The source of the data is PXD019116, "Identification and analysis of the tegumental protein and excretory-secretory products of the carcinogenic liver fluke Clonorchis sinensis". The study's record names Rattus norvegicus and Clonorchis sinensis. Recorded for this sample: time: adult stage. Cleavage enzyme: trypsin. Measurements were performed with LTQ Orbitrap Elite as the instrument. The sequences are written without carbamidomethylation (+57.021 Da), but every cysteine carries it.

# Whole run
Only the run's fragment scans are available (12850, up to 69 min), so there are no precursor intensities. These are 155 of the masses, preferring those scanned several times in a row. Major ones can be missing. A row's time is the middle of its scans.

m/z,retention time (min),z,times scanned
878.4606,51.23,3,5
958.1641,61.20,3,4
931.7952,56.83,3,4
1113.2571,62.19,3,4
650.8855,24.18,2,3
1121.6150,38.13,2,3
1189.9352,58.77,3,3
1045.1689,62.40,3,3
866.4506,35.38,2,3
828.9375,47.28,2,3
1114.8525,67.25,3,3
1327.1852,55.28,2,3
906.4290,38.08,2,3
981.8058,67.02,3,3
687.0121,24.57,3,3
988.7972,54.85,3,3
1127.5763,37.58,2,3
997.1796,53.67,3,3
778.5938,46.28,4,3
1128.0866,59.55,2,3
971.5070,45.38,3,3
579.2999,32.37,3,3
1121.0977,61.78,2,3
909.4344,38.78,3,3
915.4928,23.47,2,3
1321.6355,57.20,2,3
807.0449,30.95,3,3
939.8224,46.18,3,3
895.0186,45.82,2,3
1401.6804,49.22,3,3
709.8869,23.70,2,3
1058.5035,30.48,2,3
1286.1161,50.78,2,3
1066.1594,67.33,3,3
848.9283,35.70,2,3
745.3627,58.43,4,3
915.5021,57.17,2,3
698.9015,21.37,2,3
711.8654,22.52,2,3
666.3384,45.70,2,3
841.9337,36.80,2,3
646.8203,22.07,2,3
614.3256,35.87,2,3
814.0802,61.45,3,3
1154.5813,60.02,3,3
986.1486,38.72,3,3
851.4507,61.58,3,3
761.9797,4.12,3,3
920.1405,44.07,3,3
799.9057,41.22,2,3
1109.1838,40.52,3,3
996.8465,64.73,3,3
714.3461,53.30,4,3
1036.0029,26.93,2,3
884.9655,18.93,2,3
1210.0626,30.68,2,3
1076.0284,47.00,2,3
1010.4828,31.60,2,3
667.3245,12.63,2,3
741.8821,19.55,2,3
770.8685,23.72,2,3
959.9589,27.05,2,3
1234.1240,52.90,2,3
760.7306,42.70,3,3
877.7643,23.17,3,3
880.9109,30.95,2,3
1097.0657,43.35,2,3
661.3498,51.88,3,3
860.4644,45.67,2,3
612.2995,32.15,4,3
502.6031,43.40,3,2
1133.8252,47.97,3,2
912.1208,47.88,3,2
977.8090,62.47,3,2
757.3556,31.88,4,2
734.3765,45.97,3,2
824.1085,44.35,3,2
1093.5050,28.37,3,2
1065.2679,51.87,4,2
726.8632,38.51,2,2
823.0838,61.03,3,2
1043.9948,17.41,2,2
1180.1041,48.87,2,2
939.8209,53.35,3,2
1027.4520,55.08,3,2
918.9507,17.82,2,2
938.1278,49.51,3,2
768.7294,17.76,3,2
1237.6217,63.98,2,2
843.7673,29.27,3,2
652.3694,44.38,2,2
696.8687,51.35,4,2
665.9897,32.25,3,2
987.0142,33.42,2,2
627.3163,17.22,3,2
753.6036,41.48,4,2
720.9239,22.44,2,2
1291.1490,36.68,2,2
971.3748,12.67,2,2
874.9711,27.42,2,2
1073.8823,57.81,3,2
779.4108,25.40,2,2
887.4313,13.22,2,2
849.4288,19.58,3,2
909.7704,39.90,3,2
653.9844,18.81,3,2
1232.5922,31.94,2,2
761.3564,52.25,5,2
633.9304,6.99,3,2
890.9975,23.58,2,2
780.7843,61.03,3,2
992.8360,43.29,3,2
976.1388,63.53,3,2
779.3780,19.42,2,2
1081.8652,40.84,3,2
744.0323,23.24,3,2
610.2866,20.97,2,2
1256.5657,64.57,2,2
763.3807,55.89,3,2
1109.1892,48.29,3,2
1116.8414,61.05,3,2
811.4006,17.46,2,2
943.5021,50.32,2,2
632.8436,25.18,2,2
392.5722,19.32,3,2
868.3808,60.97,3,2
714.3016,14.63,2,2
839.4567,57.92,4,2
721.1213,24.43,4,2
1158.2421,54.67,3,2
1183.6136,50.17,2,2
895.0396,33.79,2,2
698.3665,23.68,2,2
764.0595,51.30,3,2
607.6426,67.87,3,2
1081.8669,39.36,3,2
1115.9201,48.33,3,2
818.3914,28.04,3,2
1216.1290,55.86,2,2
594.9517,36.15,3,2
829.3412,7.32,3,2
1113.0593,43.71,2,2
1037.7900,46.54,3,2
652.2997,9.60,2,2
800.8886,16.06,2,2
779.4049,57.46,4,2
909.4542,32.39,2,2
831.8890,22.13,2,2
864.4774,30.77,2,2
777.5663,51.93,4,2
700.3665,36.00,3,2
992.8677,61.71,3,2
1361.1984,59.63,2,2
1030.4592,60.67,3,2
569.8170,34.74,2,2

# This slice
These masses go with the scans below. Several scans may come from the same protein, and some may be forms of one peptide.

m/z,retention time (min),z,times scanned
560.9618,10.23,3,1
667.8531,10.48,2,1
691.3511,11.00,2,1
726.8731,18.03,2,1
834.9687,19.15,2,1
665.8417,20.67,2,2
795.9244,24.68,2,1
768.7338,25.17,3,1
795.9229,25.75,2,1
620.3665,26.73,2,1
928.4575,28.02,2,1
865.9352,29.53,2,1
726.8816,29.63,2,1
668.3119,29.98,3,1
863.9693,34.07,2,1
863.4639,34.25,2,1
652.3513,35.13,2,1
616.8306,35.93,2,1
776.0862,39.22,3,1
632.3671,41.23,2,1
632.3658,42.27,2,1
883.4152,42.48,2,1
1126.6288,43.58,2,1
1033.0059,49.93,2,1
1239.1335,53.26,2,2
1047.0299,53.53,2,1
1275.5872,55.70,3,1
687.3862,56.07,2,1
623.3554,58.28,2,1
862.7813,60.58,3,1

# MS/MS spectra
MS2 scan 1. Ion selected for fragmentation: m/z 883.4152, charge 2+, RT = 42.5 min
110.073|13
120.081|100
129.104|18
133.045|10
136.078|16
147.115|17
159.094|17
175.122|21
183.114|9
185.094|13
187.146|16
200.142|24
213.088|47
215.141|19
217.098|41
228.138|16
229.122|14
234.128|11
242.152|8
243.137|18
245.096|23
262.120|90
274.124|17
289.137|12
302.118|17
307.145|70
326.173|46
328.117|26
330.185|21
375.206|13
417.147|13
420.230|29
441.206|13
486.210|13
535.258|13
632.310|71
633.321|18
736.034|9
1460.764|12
Assignment: FNLETLDWDPDLCK, 0.99
Explained peaks:
147.115,y1+ +K
307.145,y2+ +C
420.230,y3+ +L
535.258,y4+ +D
632.310,y5+ +P
262.120,b2+ +FN
375.206,b3+ +L
129.104,y1-H2O+
289.137,y2-H2O+
245.096,b2-NH3+
234.128,a2+
185.094,DP-CO internal
187.146,TL-CO internal
200.142,NL-CO internal
213.088,DP internal
215.141,TL internal
228.138,NL internal
229.122,LD internal
243.137,LE internal
274.124,LC internal
302.118,DW internal
326.173,PDL internal
328.117,DPD internal
120.081,imm. F
133.045,imm. C(cam)
159.094,imm. W

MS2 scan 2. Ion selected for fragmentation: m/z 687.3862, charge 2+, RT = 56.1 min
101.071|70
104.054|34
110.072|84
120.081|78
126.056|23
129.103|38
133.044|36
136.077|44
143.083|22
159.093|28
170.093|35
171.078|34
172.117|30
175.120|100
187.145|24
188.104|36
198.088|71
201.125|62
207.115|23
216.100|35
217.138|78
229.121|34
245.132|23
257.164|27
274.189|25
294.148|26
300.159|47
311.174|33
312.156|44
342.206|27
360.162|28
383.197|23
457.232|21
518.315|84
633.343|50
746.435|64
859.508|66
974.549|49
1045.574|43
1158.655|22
Assignment: QSLADILDMIVR, 0.99
Explained peaks:
175.120,y1+ +R
274.189,y2+ +V
518.315,y4+ +MI
633.343,y5+ +D
746.435,y6+ +L
859.508,y7+ +I
974.549,y8+ +D
1045.574,y9+ +A
1158.655,y10+ +L
216.100,b2+ +QS
257.164,y2-NH3+
198.088,b2-H2O+
311.174,b3-H2O+
312.156,b3-NH3+
383.197,b4-NH3+
101.071,a1+
188.104,a2+
201.125,SL internal
217.138,MI-CO internal
229.121,DI internal
245.132,MI internal
300.159,LAD internal
342.206,DIL internal
360.162,LDM internal
457.232,DILD internal
104.054,imm. M

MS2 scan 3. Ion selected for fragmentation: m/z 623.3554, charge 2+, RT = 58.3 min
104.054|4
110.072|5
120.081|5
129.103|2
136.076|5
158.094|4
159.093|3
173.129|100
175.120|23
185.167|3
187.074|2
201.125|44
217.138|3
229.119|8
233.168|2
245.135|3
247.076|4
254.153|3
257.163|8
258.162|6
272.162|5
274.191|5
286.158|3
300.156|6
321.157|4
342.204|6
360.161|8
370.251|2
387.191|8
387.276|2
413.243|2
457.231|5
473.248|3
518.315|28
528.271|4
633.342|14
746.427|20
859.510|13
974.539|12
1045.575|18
Against scan 2, this peptide measures about 128.06 Da lighter. Recurring here: that scan's y1+, y2+, y4+, y5+, y6+, y7+, y8+ and y9+.
Assignment: SLADILDMIVR, 0.99
Explained peaks:
175.120,y1+ +R
274.191,y2+ +V
387.276,y3+ +I
518.315,y4+ +M
633.342,y5+ +D
746.427,y6+ +L
859.510,y7+ +I
974.539,y8+ +D
1045.575,y9+ +A
201.125,b2+ +SL
272.162,b3+ +A
387.191,b4+ +D
158.094,y1-NH3+
257.163,y2-NH3+
370.251,y3-NH3+
254.153,b3-H2O+
173.129,a2+
187.074,AD internal
217.138,MI-CO internal
229.119,DI internal
245.135,MI internal
247.076,DM internal
300.156,LAD internal
342.204,DIL internal
360.161,LDM internal
413.243,LADI internal
457.231,DILD internal
473.248,ILDM internal
104.054,imm. M

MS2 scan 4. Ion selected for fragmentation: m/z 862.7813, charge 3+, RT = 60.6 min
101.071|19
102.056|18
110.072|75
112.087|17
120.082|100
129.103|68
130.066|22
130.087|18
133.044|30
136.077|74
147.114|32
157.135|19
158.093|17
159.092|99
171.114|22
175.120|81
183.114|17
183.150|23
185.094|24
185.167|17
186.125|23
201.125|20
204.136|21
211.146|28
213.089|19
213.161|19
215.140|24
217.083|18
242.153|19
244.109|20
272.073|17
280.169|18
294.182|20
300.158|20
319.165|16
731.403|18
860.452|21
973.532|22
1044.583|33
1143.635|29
Assignment: ADLCSIEDPISEIVAIETENVIR, 0.90
Explained peaks:
175.120,y1+ +R
731.403,y6+
860.452,y7+ +E
973.532,y8+ +I
1044.583,y9+ +A
1143.635,y10+ +V
300.158,b3+ +ADL
158.093,y1-NH3+
102.056,imm. E
112.087,imm. R-NH3
133.044,imm. C(cam)

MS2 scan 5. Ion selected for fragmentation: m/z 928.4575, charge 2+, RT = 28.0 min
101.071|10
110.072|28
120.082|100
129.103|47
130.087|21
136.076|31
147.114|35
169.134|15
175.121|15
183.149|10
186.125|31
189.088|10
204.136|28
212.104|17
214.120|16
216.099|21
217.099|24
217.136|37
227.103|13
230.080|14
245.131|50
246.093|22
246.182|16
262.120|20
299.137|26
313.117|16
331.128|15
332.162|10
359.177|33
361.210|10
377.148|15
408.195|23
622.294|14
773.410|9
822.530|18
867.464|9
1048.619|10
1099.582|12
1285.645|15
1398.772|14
Assignment: FNDTNVPNSPFYVDVK, 0.90
Explained peaks:
147.114,y1+ +K
246.182,y2+ +V
361.210,y3+ +D
867.464,y7+
262.120,b2+ +FN
377.148,b3+ +D
129.103,y1-H2O+
130.087,y1-NH3+
299.137,PNS internal
313.117,NDT-H2O internal
331.128,NDT internal
332.162,SPF internal
408.195,PFY internal
622.294,PFYVD internal
120.082,imm. F
136.076,imm. Y

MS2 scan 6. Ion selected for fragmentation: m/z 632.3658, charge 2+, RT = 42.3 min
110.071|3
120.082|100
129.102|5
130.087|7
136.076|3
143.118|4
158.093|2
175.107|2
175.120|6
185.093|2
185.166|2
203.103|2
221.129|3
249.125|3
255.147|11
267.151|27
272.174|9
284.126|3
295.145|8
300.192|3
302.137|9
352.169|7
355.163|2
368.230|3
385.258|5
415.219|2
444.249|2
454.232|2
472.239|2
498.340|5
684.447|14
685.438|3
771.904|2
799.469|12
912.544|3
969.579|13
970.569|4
Assignment: FFGIDSVILPR, 0.99
Explained peaks:
175.120,y1+ +R
272.174,y2+ +P
385.258,y3+ +L
498.340,y4+ +I
684.447,y6+ +SV
799.469,y7+ +D
912.544,y8+ +I
969.579,y9+ +G
295.145,b2+ +FF
352.169,b3+ +G
158.093,y1-NH3+
255.147,y2-NH3+
368.230,y3-NH3+
267.151,a2+
284.126,DSV-H2O internal
300.192,SVI internal
302.137,DSV internal
415.219,IDSV internal
120.082,imm. F

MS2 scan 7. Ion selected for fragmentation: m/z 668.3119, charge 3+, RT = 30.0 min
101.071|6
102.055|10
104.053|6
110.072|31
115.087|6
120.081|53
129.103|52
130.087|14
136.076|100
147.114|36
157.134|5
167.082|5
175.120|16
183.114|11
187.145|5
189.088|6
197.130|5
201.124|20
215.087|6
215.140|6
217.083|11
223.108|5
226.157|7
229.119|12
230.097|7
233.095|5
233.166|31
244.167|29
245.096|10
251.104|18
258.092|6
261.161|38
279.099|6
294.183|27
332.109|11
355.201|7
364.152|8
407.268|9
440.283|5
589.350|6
Assignment: LDYSEDAYEAMKDVEPK, 0.60
Explained peaks:
147.114,y1+ +K
244.167,y2+ +P
229.119,b2+ +LD
129.103,y1-H2O+
130.087,y1-NH3+
226.157,y2-H2O+
355.201,y3-H2O+
201.124,a2+
332.109,SED internal
364.152,AYE internal
102.055,imm. E
104.053,imm. M
136.076,imm. Y

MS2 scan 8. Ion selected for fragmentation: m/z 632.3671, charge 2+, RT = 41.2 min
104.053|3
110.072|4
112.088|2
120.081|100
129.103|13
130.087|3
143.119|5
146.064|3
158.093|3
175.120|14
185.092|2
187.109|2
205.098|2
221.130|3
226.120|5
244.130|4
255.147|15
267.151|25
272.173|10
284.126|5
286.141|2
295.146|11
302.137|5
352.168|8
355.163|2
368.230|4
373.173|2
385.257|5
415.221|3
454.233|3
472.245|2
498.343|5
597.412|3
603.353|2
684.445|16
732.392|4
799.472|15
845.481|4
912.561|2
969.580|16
Same precursor as scan 6. Recurring here: that scan's y1+, y2+, y3+, y4+, y6+, y7+, y8+ and y9+.
Assignment: FFGIDSVILPR, 0.99
Explained peaks:
175.120,y1+ +R
272.173,y2+ +P
385.257,y3+ +L
498.343,y4+ +I
597.412,y5+ +V
684.445,y6+ +S
799.472,y7+ +D
912.561,y8+ +I
969.580,y9+ +G
295.146,b2+ +FF
352.168,b3+ +G
158.093,y1-NH3+
255.147,y2-NH3+
368.230,y3-NH3+
267.151,a2+
187.109,SV internal
205.098,FG internal
284.126,DSV-H2O internal
286.141,GID internal
302.137,DSV internal
373.173,GIDS internal
415.221,IDSV internal
112.088,imm. R-NH3
120.081,imm. F

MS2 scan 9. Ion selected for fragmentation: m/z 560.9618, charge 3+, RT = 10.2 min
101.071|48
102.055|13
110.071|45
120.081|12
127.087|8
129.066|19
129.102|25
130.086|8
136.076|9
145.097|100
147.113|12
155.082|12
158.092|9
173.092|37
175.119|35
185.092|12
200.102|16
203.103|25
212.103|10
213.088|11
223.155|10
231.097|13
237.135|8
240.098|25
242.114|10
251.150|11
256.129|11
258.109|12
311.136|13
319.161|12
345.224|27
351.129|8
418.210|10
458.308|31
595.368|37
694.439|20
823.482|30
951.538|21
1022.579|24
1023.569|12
Assignment: TATEQQAQEVHLAVR, 0.99
Explained peaks:
175.119,y1+ +R
345.224,y3+ +AV
458.308,y4+ +L
595.368,y5+ +H
694.439,y6+ +V
823.482,y7+ +E
951.538,y8+ +Q
1022.579,y9+ +A
173.092,b2+ +TA
158.092,y1-NH3+
155.082,b2-H2O+
256.129,b3-H2O+
145.097,a2+
200.102,QA internal
203.103,TE-CO internal
213.088,TE-H2O internal
223.155,HL-CO internal
231.097,TE internal
237.135,VH internal
240.098,EQ-H2O internal
251.150,HL internal
258.109,EQ internal
101.071,imm. Q
102.055,imm. E
110.071,imm. H

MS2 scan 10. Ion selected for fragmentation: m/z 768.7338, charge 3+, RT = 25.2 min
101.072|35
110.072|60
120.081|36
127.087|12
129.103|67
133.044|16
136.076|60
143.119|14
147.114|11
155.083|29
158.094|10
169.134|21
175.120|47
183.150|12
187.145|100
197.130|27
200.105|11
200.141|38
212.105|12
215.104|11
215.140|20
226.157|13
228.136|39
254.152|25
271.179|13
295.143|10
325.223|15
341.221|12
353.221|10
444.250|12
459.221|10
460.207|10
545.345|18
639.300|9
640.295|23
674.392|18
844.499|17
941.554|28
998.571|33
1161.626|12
Assignment: TKVDPSQVQCYGPGLESGLLR, 0.90
Explained peaks:
175.120,y1+ +R
545.345,y5+
674.392,y6+ +E
844.499,y8+ +GL
941.554,y9+ +P
998.571,y10+ +G
1161.626,y11+ +Y
444.250,b4+
158.094,y1-NH3+
271.179,y2-NH3+
212.105,GPG internal
101.072,imm. Q
133.044,imm. C(cam)
136.076,imm. Y

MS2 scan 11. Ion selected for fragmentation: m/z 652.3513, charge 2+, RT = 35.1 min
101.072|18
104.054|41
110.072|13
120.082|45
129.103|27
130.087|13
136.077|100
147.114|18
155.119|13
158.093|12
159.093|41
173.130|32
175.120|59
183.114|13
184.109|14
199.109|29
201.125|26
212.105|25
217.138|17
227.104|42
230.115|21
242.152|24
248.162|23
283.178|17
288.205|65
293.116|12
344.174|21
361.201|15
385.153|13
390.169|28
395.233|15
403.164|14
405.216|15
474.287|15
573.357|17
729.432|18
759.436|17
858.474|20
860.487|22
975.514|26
Assignment: AGTVDTWVIWR, 0.99
Explained peaks:
175.120,y1+ +R
361.201,y2+ +W
474.287,y3+ +I
573.357,y4+ +V
759.436,y5+ +W
860.487,y6+ +T
975.514,y7+ +D
230.115,b3+ +AGT
158.093,y1-NH3+
344.174,y2-NH3+
212.105,b3-H2O+
101.072,a2+
385.153,DTW-H2O internal
403.164,DTW internal
159.093,imm. W

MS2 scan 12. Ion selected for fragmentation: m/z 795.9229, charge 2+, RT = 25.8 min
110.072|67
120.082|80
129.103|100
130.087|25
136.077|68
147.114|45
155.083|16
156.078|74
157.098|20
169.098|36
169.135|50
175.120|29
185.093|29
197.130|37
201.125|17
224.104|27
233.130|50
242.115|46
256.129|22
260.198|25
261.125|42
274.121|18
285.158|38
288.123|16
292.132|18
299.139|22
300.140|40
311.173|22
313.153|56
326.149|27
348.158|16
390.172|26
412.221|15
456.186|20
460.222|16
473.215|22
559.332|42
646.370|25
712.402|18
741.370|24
Assignment: VPSGAFTGEVSPAMLK, 0.90
Explained peaks:
147.114,y1+ +K
260.198,y2+ +L
559.332,y5+ +PAM
197.130,b2+ +VP
412.221,b5+ +SGA
129.103,y1-H2O+
130.087,y1-NH3+
169.135,a2+
224.104,PSG-H2O internal
242.115,PSG internal
256.129,SPA internal
288.123,TGE internal
300.140,PAM internal
313.153,PSGA internal
460.222,PSGAF internal
120.082,imm. F

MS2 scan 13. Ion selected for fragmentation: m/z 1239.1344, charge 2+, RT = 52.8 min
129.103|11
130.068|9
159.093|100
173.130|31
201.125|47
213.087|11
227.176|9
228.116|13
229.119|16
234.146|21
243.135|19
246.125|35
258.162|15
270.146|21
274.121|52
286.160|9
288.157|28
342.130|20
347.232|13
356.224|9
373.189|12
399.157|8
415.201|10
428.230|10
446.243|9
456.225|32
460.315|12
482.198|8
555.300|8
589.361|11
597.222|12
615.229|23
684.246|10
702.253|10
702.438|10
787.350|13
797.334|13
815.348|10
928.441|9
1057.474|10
Assignment: SLSWVEASTPDEGTDSLLELLSK, 0.90
Explained peaks:
234.146,y2+ +SK
347.232,y3+ +L
460.315,y4+ +L
589.361,y5+ +E
702.438,y6+ +L
201.125,b2+ +SL
288.157,b3+ +S
129.103,y1-H2O+
270.146,b3-H2O+
456.225,b4-H2O+
555.300,b5-H2O+
173.130,a2+
213.087,PD internal
227.176,LL internal
229.119,VE internal
243.135,LE internal
246.125,SW-CO internal
274.121,SW internal
342.130,PDE internal
373.189,SWV internal
415.201,WVE internal
615.229,PDEGTD internal
159.093,imm. W

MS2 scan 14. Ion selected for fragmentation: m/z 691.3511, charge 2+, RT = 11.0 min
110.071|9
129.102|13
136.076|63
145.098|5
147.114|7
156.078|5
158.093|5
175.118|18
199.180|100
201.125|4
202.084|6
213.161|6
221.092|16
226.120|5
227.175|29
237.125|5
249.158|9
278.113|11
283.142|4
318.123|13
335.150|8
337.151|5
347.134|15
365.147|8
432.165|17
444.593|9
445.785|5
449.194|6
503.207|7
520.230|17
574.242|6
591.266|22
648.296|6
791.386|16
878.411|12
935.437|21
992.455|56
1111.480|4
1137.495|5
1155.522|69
Assignment: IIYGGSVTAANCR, 0.99
Explained peaks:
175.118,y1+ +R
335.150,y2+ +C
449.194,y3+ +N
520.230,y4+ +A
591.266,y5+ +A
791.386,y7+ +VT
878.411,y8+ +S
935.437,y9+ +G
992.455,y10+ +G
1155.522,y11+ +Y
227.175,b2+ +II
158.093,y1-NH3+
318.123,y2-NH3+
432.165,y3-NH3+
503.207,y4-NH3+
574.242,y5-NH3+
1137.495,y11-H2O+
199.180,a2+
201.125,VT internal
202.084,GGS internal
221.092,YG internal
278.113,YGG internal
365.147,YGGS internal
136.076,imm. Y

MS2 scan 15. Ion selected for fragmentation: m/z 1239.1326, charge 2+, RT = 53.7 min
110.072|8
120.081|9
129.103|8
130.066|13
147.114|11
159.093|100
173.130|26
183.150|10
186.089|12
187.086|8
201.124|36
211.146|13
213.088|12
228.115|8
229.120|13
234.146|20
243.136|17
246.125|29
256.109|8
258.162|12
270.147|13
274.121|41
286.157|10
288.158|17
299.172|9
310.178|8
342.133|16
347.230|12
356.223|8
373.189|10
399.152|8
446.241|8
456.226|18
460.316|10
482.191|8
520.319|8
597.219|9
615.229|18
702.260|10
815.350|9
The same precursor as scan 13. Shared peaks include scan 13's b2+, b3+, y2+, y3+ and y4+.
Assignment: SLSWVEASTPDEGTDSLLELLSK, 0.90
Explained peaks:
147.114,y1+ +K
234.146,y2+ +S
347.230,y3+ +L
460.316,y4+ +L
201.124,b2+ +SL
288.158,b3+ +S
129.103,y1-H2O+
270.147,b3-H2O+
456.226,b4-H2O+
173.130,a2+
213.088,PD internal
229.120,VE internal
243.136,LE internal
246.125,SW-CO internal
256.109,SW-H2O internal
258.162,WV-CO internal
274.121,SW internal
286.157,WV internal
342.133,PDE internal
356.223,LLE internal
373.189,SWV internal
399.152,PDEG internal
615.229,PDEGTD internal
159.093,imm. W

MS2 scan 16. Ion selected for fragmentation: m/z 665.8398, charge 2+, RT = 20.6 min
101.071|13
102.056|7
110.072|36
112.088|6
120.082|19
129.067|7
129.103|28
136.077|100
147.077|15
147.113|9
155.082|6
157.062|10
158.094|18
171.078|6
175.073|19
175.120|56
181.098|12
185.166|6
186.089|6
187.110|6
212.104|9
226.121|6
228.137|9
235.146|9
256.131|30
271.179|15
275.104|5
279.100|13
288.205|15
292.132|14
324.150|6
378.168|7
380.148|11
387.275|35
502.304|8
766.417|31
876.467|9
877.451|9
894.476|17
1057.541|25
Assignment: SSVYQTYDVLR, 0.99
Explained peaks:
175.120,y1+ +R
288.205,y2+ +L
387.275,y3+ +V
502.304,y4+ +D
766.417,y6+ +TY
894.476,y7+ +Q
1057.541,y8+ +Y
175.073,b2+ +SS
158.094,y1-NH3+
271.179,y2-NH3+
876.467,y7-H2O+
877.451,y7-NH3+
157.062,b2-H2O+
256.131,b3-H2O+
147.077,a2+
187.110,SV internal
279.100,YD internal
292.132,YQ internal
378.168,YDV internal
380.148,TYD internal
101.071,imm. Q
112.088,imm. R-NH3
136.077,imm. Y

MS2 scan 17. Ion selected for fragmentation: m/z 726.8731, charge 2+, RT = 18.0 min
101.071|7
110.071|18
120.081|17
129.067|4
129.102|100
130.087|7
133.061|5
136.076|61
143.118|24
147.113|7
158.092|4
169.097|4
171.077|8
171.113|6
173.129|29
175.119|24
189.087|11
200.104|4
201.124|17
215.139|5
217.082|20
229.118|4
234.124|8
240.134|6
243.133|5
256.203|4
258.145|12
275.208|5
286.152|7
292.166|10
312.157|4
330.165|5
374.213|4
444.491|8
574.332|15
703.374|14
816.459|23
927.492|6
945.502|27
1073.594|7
Assignment: TDYKELESLAQR, 0.99
Explained peaks:
175.119,y1+ +R
374.213,y3+ +AQ
574.332,y5+ +SL
703.374,y6+ +E
816.459,y7+ +L
945.502,y8+ +E
1073.594,y9+ +K
217.082,b2+ +TD
158.092,y1-NH3+
286.152,y2-NH3+
927.492,y8-H2O+
189.087,a2+
312.157,LES-H2O internal
330.165,LES internal
101.071,imm. Q
136.076,imm. Y

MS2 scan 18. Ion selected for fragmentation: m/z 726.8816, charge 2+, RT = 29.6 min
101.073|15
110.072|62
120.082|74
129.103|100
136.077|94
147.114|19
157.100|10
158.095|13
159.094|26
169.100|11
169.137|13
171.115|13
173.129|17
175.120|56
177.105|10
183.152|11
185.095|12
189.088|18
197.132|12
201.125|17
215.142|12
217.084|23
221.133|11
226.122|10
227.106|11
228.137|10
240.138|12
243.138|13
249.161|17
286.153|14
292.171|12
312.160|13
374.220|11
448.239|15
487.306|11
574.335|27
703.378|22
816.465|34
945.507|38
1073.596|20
The same precursor as scan 17, but 12 min later. Recurring here: that scan's b2+, y1+, y3+, y5+, y6+, y7+, y8+ and y9+.
Assignment: TDYKELESLAQR, 0.99
Explained peaks:
175.120,y1+ +R
374.220,y3+ +AQ
487.306,y4+ +L
574.335,y5+ +S
703.378,y6+ +E
816.465,y7+ +L
945.507,y8+ +E
1073.596,y9+ +K
217.084,b2+ +TD
158.095,y1-NH3+
286.153,y2-NH3+
189.088,a2+
173.129,SL-CO internal
201.125,SL internal
101.073,imm. Q
136.077,imm. Y

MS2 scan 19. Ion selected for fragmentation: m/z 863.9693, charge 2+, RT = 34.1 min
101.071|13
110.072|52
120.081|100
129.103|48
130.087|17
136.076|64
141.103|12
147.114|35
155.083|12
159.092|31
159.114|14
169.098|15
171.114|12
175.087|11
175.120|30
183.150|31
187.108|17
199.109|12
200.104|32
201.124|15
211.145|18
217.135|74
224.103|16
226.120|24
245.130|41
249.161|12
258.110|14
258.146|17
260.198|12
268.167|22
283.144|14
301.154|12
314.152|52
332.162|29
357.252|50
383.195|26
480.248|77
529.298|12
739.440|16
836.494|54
Assignment: GSPFSVSVEPPIGDPLK at M+1, 0.90
Explained peaks:
147.114,y1+ +K
260.198,y2+ +L
357.252,y3+ +P
529.298,y5+ +GD
739.440,y7+ +PI
836.494,y8+ +P
129.103,y1-H2O+
130.087,y1-NH3+
224.103,b3-H2O+
268.167,PIG internal
314.152,SPF-H2O internal
332.162,SPF internal
383.195,PIGD internal
480.248,PPIGD internal
120.081,imm. F

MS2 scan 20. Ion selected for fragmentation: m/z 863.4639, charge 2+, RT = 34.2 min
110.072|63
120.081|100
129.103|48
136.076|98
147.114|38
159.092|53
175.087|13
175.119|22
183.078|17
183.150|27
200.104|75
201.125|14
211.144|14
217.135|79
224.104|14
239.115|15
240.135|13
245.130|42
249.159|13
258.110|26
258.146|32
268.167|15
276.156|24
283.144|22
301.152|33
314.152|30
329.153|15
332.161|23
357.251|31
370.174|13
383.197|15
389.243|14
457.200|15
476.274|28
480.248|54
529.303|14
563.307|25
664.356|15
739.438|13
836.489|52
Assignment: GSPFSVSVEPPIGDPLK, 0.80
Explained peaks:
147.114,y1+ +K
357.251,y3+ +PL
529.303,y5+ +GD
739.438,y7+ +PI
836.489,y8+ +P
129.103,y1-H2O+
224.104,b3-H2O+
268.167,PIG internal
314.152,SPF-H2O internal
332.161,SPF internal
383.197,PIGD internal
480.248,PPIGD internal
120.081,imm. F

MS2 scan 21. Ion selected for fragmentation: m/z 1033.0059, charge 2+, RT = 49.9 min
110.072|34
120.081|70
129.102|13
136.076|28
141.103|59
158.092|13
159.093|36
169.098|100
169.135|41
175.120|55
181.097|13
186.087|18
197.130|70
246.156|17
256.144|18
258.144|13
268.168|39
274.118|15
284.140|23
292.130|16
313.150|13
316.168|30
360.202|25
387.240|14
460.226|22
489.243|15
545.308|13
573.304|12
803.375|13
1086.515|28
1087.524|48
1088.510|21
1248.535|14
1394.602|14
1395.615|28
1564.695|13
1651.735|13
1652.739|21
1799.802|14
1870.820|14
Assignment: VPAFSGLFCPWWQENAR, 0.99
Explained peaks:
175.120,y1+ +R
246.156,y2+ +A
360.202,y3+ +N
489.243,y4+ +E
803.375,y6+ +WQ
1086.515,y8+ +PW
197.130,b2+ +VP
268.168,b3+ +A
158.092,y1-NH3+
169.135,a2+
258.144,SGL internal
274.118,FSG-H2O internal
292.130,FSG internal
316.168,PAF internal
573.304,PAFSGL internal
120.081,imm. F
159.093,imm. W

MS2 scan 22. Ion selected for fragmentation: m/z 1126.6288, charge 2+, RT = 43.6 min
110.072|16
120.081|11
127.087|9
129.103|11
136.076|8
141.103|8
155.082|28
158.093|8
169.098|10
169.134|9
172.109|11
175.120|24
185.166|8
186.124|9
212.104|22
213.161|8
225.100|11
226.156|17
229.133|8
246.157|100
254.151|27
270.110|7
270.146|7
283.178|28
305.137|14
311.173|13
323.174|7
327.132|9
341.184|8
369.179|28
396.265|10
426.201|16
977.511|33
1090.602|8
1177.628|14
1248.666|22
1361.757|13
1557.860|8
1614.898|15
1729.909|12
Assignment: VLGPGVDGPVLASLPATFTVDAR, 0.99
Explained peaks:
175.120,y1+ +R
246.157,y2+ +A
977.511,y9+
1090.602,y10+ +L
1177.628,y11+ +S
1248.666,y12+ +A
1361.757,y13+ +L
1557.860,y15+ +PV
1614.898,y16+ +G
1729.909,y17+ +D
213.161,b2+ +VL
158.093,y1-NH3+
229.133,y2-NH3+
185.166,a2+
127.087,GP-CO internal
141.103,PA-CO internal
155.082,GP internal
169.098,PA internal
212.104,GPG internal
254.151,PGV internal
270.110,DGP internal
270.146,PAT internal
311.173,GPGV internal
369.179,PGVD internal
426.201,PGVDG internal
120.081,imm. F

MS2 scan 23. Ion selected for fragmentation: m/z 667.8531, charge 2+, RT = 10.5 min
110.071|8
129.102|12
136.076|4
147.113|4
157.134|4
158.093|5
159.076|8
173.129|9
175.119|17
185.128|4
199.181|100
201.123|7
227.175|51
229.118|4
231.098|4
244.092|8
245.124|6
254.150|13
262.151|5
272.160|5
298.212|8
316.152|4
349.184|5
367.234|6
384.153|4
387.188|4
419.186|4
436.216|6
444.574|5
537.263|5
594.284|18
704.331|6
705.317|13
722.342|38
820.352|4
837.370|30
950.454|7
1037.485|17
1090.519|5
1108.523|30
Assignment: LIASIDQGTSSSR, 0.99
Explained peaks:
175.119,y1+ +R
262.151,y2+ +S
349.184,y3+ +S
436.216,y4+ +S
537.263,y5+ +T
594.284,y6+ +G
722.342,y7+ +Q
837.370,y8+ +D
419.186,y8++
950.454,y9+ +I
1037.485,y10+ +S
1108.523,y11+ +A
227.175,b2+ +LI
298.212,b3+ +A
158.093,y1-NH3+
245.124,y2-NH3+
704.331,y7-H2O+
705.317,y7-NH3+
1090.519,y11-H2O+
367.234,b4-H2O+
199.181,a2+
157.134,IA-CO internal
159.076,AS internal
173.129,SI-CO internal
185.128,IA internal
201.123,SI internal
229.118,ID internal
244.092,DQ internal
254.150,IAS-H2O internal
272.160,IAS internal
316.152,SID internal
387.188,ASID internal

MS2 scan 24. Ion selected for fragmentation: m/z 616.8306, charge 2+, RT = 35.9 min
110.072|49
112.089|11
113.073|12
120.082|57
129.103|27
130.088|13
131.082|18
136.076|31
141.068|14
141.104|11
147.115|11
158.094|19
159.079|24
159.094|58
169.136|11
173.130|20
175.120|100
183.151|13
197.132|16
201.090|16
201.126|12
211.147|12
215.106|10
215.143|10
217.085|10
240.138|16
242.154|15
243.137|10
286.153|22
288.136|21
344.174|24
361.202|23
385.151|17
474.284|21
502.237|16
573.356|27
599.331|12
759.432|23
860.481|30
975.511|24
Against scan 11, this peptide measures about 71.04 Da lighter. Shared peaks include scan 11's y1+, y2+, y3+, y4+, y5+, y6+ and y7+. Moved by the same mass: that scan's b3+ to 159.079 (b2+ here).
Assignment: GTVDTWVIWR, 0.99
Explained peaks:
175.120,y1+ +R
361.202,y2+ +W
474.284,y3+ +I
573.356,y4+ +V
759.432,y5+ +W
860.481,y6+ +T
975.511,y7+ +D
159.079,b2+ +GT
158.094,y1-NH3+
344.174,y2-NH3+
141.068,b2-H2O+
240.138,b3-H2O+
131.082,a2+
173.130,TV-CO internal
201.126,TV internal
215.106,VD internal
217.085,DT internal
288.136,TW internal
112.089,imm. R-NH3
159.094,imm. W

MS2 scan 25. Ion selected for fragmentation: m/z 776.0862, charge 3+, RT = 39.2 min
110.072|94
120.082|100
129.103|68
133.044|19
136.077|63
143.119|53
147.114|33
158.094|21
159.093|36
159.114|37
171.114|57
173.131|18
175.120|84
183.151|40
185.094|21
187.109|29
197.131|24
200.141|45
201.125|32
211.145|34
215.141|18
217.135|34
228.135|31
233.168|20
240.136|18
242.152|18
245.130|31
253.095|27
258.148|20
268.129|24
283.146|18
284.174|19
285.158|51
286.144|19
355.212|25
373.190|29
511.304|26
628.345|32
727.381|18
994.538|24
Assignment: GINIAGSPFQFTVGPITDGVAHK, 0.90
Explained peaks:
147.114,y1+ +K
284.174,y2+ +H
355.212,y3+ +A
511.304,y5+ +GV
727.381,y7+ +TD
994.538,y10+ +GPI
171.114,b2+ +GI
285.158,b3+ +N
129.103,y1-H2O+
268.129,b3-NH3+
143.119,a2+
228.135,GVA internal
240.136,TVG-H2O internal
242.152,IAG internal
258.148,TVG internal
373.190,PFQ internal
110.072,imm. H
120.082,imm. F

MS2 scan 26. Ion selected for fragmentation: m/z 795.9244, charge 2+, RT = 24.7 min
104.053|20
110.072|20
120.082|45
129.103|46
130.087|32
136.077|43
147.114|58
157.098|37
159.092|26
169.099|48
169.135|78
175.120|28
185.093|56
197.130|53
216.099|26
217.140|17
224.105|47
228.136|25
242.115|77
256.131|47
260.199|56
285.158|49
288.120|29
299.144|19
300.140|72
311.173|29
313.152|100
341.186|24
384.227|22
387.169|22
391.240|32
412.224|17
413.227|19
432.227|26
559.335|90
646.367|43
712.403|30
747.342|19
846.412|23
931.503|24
Same precursor as scan 12. The peaks in common include that scan's b2+, b5+, y1+, y2+ and y5+.
Assignment: VPSGAFTGEVSPAMLK, 0.99
Explained peaks:
147.114,y1+ +K
260.199,y2+ +L
391.240,y3+ +M
559.335,y5+ +PA
646.367,y6+ +S
931.503,y9+ +GEV
197.130,b2+ +VP
341.186,b4+ +SG
412.224,b5+ +A
846.412,b9+
129.103,y1-H2O+
130.087,y1-NH3+
169.135,a2+
384.227,a5+
216.099,SGA internal
224.105,PSG-H2O internal
242.115,PSG internal
256.131,SPA internal
288.120,TGE internal
300.140,PAM internal
313.152,PSGA internal
413.227,PAML internal
104.053,imm. M
120.082,imm. F

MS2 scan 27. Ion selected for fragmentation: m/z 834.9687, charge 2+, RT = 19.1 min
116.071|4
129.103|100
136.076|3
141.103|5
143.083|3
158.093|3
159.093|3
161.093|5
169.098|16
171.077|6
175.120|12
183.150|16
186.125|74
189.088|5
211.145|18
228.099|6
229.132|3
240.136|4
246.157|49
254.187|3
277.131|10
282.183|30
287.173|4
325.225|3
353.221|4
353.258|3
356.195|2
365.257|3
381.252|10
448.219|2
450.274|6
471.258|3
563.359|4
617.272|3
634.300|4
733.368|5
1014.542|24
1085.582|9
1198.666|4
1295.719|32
Assignment: STGKPLAPAIVWSDAR, 0.99
Explained peaks:
175.120,y1+ +R
246.157,y2+ +A
448.219,y4+ +SD
634.300,y5+ +W
733.368,y6+ +V
1014.542,y9+ +PAI
1085.582,y10+ +A
1198.666,y11+ +L
1295.719,y12+ +P
189.088,b2+ +ST
471.258,b5+ +GKP
158.093,y1-NH3+
229.132,y2-NH3+
617.272,y5-NH3+
171.077,b2-H2O+
228.099,b3-H2O+
356.195,b4-H2O+
161.093,a2+
240.136,APA internal
282.183,PLA internal
287.173,TGK internal
353.221,LAPA internal
381.252,PAIV internal
450.274,PLAPA internal
563.359,PLAPAI internal
159.093,imm. W

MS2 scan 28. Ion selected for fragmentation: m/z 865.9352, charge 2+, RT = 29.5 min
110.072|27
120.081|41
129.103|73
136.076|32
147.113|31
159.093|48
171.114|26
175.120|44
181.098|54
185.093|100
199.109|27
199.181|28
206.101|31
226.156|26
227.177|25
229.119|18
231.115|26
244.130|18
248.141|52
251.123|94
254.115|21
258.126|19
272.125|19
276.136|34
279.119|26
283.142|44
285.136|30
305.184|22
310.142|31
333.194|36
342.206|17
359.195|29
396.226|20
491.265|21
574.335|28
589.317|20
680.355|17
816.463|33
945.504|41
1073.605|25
Relative to scan 18, this peptide measures about 278.11 Da heavier. The peaks in common include scan 18's y1+, y5+, y7+, y8+ and y9+.
Assignment: MFTDYKELESLAQR, 0.90
Explained peaks:
175.120,y1+ +R
574.335,y5+
816.463,y7+ +LE
945.504,y8+ +E
1073.605,y9+ +K
279.119,b2+ +MF
251.123,a2+
120.081,imm. F
136.076,imm. Y

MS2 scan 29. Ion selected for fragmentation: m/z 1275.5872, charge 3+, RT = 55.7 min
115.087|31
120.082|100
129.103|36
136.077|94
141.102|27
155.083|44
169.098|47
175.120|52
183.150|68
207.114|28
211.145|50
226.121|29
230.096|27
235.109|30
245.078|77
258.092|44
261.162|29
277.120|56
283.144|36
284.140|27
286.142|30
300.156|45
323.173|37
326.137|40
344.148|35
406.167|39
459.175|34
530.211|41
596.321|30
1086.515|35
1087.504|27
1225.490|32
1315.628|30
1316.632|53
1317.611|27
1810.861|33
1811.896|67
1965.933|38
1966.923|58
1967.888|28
Assignment: AYEKTEEN(deam)GSDPCYLVPAFSGLFCPWWQENAR at M+2, 0.35
Explained peaks:
175.120,y1+ +R
1086.515,y8+
1965.933,y16+
235.109,b2+ +AY
1225.490,b11+
300.156,y5-H2O++
207.114,a2+
120.082,imm. F
136.077,imm. Y
1966.923,y16+ iso1

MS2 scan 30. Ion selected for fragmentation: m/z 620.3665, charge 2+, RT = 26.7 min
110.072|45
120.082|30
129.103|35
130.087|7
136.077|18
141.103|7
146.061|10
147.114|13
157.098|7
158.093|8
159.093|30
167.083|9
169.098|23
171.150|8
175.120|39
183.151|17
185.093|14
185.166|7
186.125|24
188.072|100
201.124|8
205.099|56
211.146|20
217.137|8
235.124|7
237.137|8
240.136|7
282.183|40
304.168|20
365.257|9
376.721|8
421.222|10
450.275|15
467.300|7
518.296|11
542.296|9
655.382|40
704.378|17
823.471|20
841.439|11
Assignment: STGKPLAPAIVW, 0.90
Explained peaks:
205.099,y1+ +W
304.168,y2+ +V
655.382,b7+
376.721,b8++ +P
823.471,b9+ +A
240.136,APA internal
282.183,PLA internal
450.275,PLAPA internal
159.093,imm. W

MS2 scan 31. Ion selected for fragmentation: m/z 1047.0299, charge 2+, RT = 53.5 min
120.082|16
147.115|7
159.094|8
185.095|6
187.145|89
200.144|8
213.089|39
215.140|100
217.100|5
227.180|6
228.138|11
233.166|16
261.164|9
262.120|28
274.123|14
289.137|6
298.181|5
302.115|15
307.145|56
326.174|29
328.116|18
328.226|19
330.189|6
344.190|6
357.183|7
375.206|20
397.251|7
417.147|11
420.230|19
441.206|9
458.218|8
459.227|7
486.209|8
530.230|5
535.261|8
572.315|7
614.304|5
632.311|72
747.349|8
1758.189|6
Compared with scan 1, this peptide measures about 327.23 Da heavier. Recurring here: that scan's y1+, y2+, y3+, y4+ and y5+.
Assignment: TLLFNLETLDWDPDLCK, 0.99
Explained peaks:
147.115,y1+ +K
307.145,y2+ +C
420.230,y3+ +L
535.261,y4+ +D
632.311,y5+ +P
747.349,y6+ +D
215.140,b2+ +TL
328.226,b3+ +L
289.137,y2-H2O+
614.304,y5-H2O+
572.315,b5-NH3+
187.145,a2+
185.095,DP-CO internal
213.089,DP internal
228.138,NL internal
262.120,FN internal
274.123,LC internal
302.115,DW internal
326.174,PDL internal
328.116,DPD internal
375.206,LFN internal
486.209,PDLC internal
530.230,LDWD internal
120.082,imm. F
159.094,imm. W

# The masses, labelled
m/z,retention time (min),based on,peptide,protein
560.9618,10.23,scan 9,TATEQQAQEVHLAVR,Triosephosphate isomerase (A0A8T1LZ32)
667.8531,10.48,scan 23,LIASIDQGTSSSR,Probable glycerol kinase (H2KSG0)
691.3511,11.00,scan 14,IIYGGSVTAANCR,Triosephosphate isomerase (A0A8T1LZ32)
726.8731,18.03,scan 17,TDYKELESLAQR,Probable glycerol kinase (H2KSG0)
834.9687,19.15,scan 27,STGKPLAPAIVWSDAR,Probable glycerol kinase (H2KSG0)
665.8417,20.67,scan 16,SSVYQTYDVLR,Probable glycerol kinase (H2KSG0)
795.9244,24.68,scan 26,VPSGAFTGEVSPAMLK,Triosephosphate isomerase (A0A8T1LZ32)
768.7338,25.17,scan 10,TKVDPSQVQCYGPGLESGLLR,Filamin-C (G7Y7C5)
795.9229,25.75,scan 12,VPSGAFTGEVSPAMLK,Triosephosphate isomerase (A0A8T1LZ32)
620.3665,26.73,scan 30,STGKPLAPAIVW,Probable glycerol kinase (H2KSG0)
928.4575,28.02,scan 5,FNDTNVPNSPFYVDVK,Filamin-C (G7Y7C5)
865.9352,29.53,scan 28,MFTDYKELESLAQR,Probable glycerol kinase (H2KSG0)
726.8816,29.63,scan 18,TDYKELESLAQR,Probable glycerol kinase (H2KSG0)
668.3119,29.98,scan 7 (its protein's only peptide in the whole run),LDYSEDAYEAMKDVEPK (uncertain),"Suppressor of tumorigenicity protein 13 (G7YHL0), if the peptide is right (rests on one peptide)"
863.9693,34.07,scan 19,GSPFSVSVEPPIGDPLK at M+1,Filamin-C (G7Y7C5)
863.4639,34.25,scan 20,GSPFSVSVEPPIGDPLK (uncertain),"Filamin-C (G7Y7C5), if the peptide is right"
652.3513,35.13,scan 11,AGTVDTWVIWR,Probable glycerol kinase (H2KSG0)
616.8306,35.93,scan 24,GTVDTWVIWR,Probable glycerol kinase (H2KSG0)
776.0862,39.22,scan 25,GINIAGSPFQFTVGPITDGVAHK,Filamin-C (G7Y7C5)
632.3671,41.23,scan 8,FFGIDSVILPR,Probable glycerol kinase (H2KSG0)
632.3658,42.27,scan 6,FFGIDSVILPR,Probable glycerol kinase (H2KSG0)
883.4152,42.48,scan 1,FNLETLDWDPDLCK,Probable glycerol kinase (H2KSG0)
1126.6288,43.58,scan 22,VLGPGVDGPVLASLPATFTVDAR,Filamin-C (G7Y7C5)
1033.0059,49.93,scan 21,VPAFSGLFCPWWQENAR,Probable glycerol kinase (H2KSG0)
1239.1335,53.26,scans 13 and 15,SLSWVEASTPDEGTDSLLELLSK,Probable glycerol kinase (H2KSG0)
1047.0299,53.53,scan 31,TLLFNLETLDWDPDLCK,Probable glycerol kinase (H2KSG0)
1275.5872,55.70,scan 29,AYEKTEEN(deam)GSDPCYLVPAFSGLFCPWWQENAR at M+2 (only a guess),"Probable glycerol kinase (H2KSG0), if the peptide is right"
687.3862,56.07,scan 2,QSLADILDMIVR,Probable glycerol kinase (H2KSG0)
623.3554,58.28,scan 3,SLADILDMIVR,Probable glycerol kinase (H2KSG0)
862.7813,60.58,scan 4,ADLCSIEDPISEIVAIETENVIR,Filamin-C (G7Y7C5)

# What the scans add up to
- Scans 1, 2, 3, 6, 8, 11, 13, 15, 16, 17, 18, 21, 23, 24, 27, 28, 30 and 31: 15 peptides of Probable glycerol kinase (CLF_109226, H2KSG0). These scans cover residues 4-16, 95-110, 168-178, 195-222, 336-349, 365-381, 403-413, 448-459 and 527-549 of its 601 residues. Scan 29 may belong here too.
- Scans 4, 5, 10, 19, 22 and 25: 6 peptides of Filamin-C (CLF_102124, G7Y7C5). These scans cover residues 231-247, 1152-1188, 1285-1307, 1401-1423 and 1963-1985 of its 2427 residues. Scan 20 may belong here too.
- Scans 9, 12, 14 and 26: 3 peptides of Triosephosphate isomerase (CSKR_103624, A0A8T1LZ32). These scans cover residues 70-85, 179-193 and 210-222 of its 252 residues.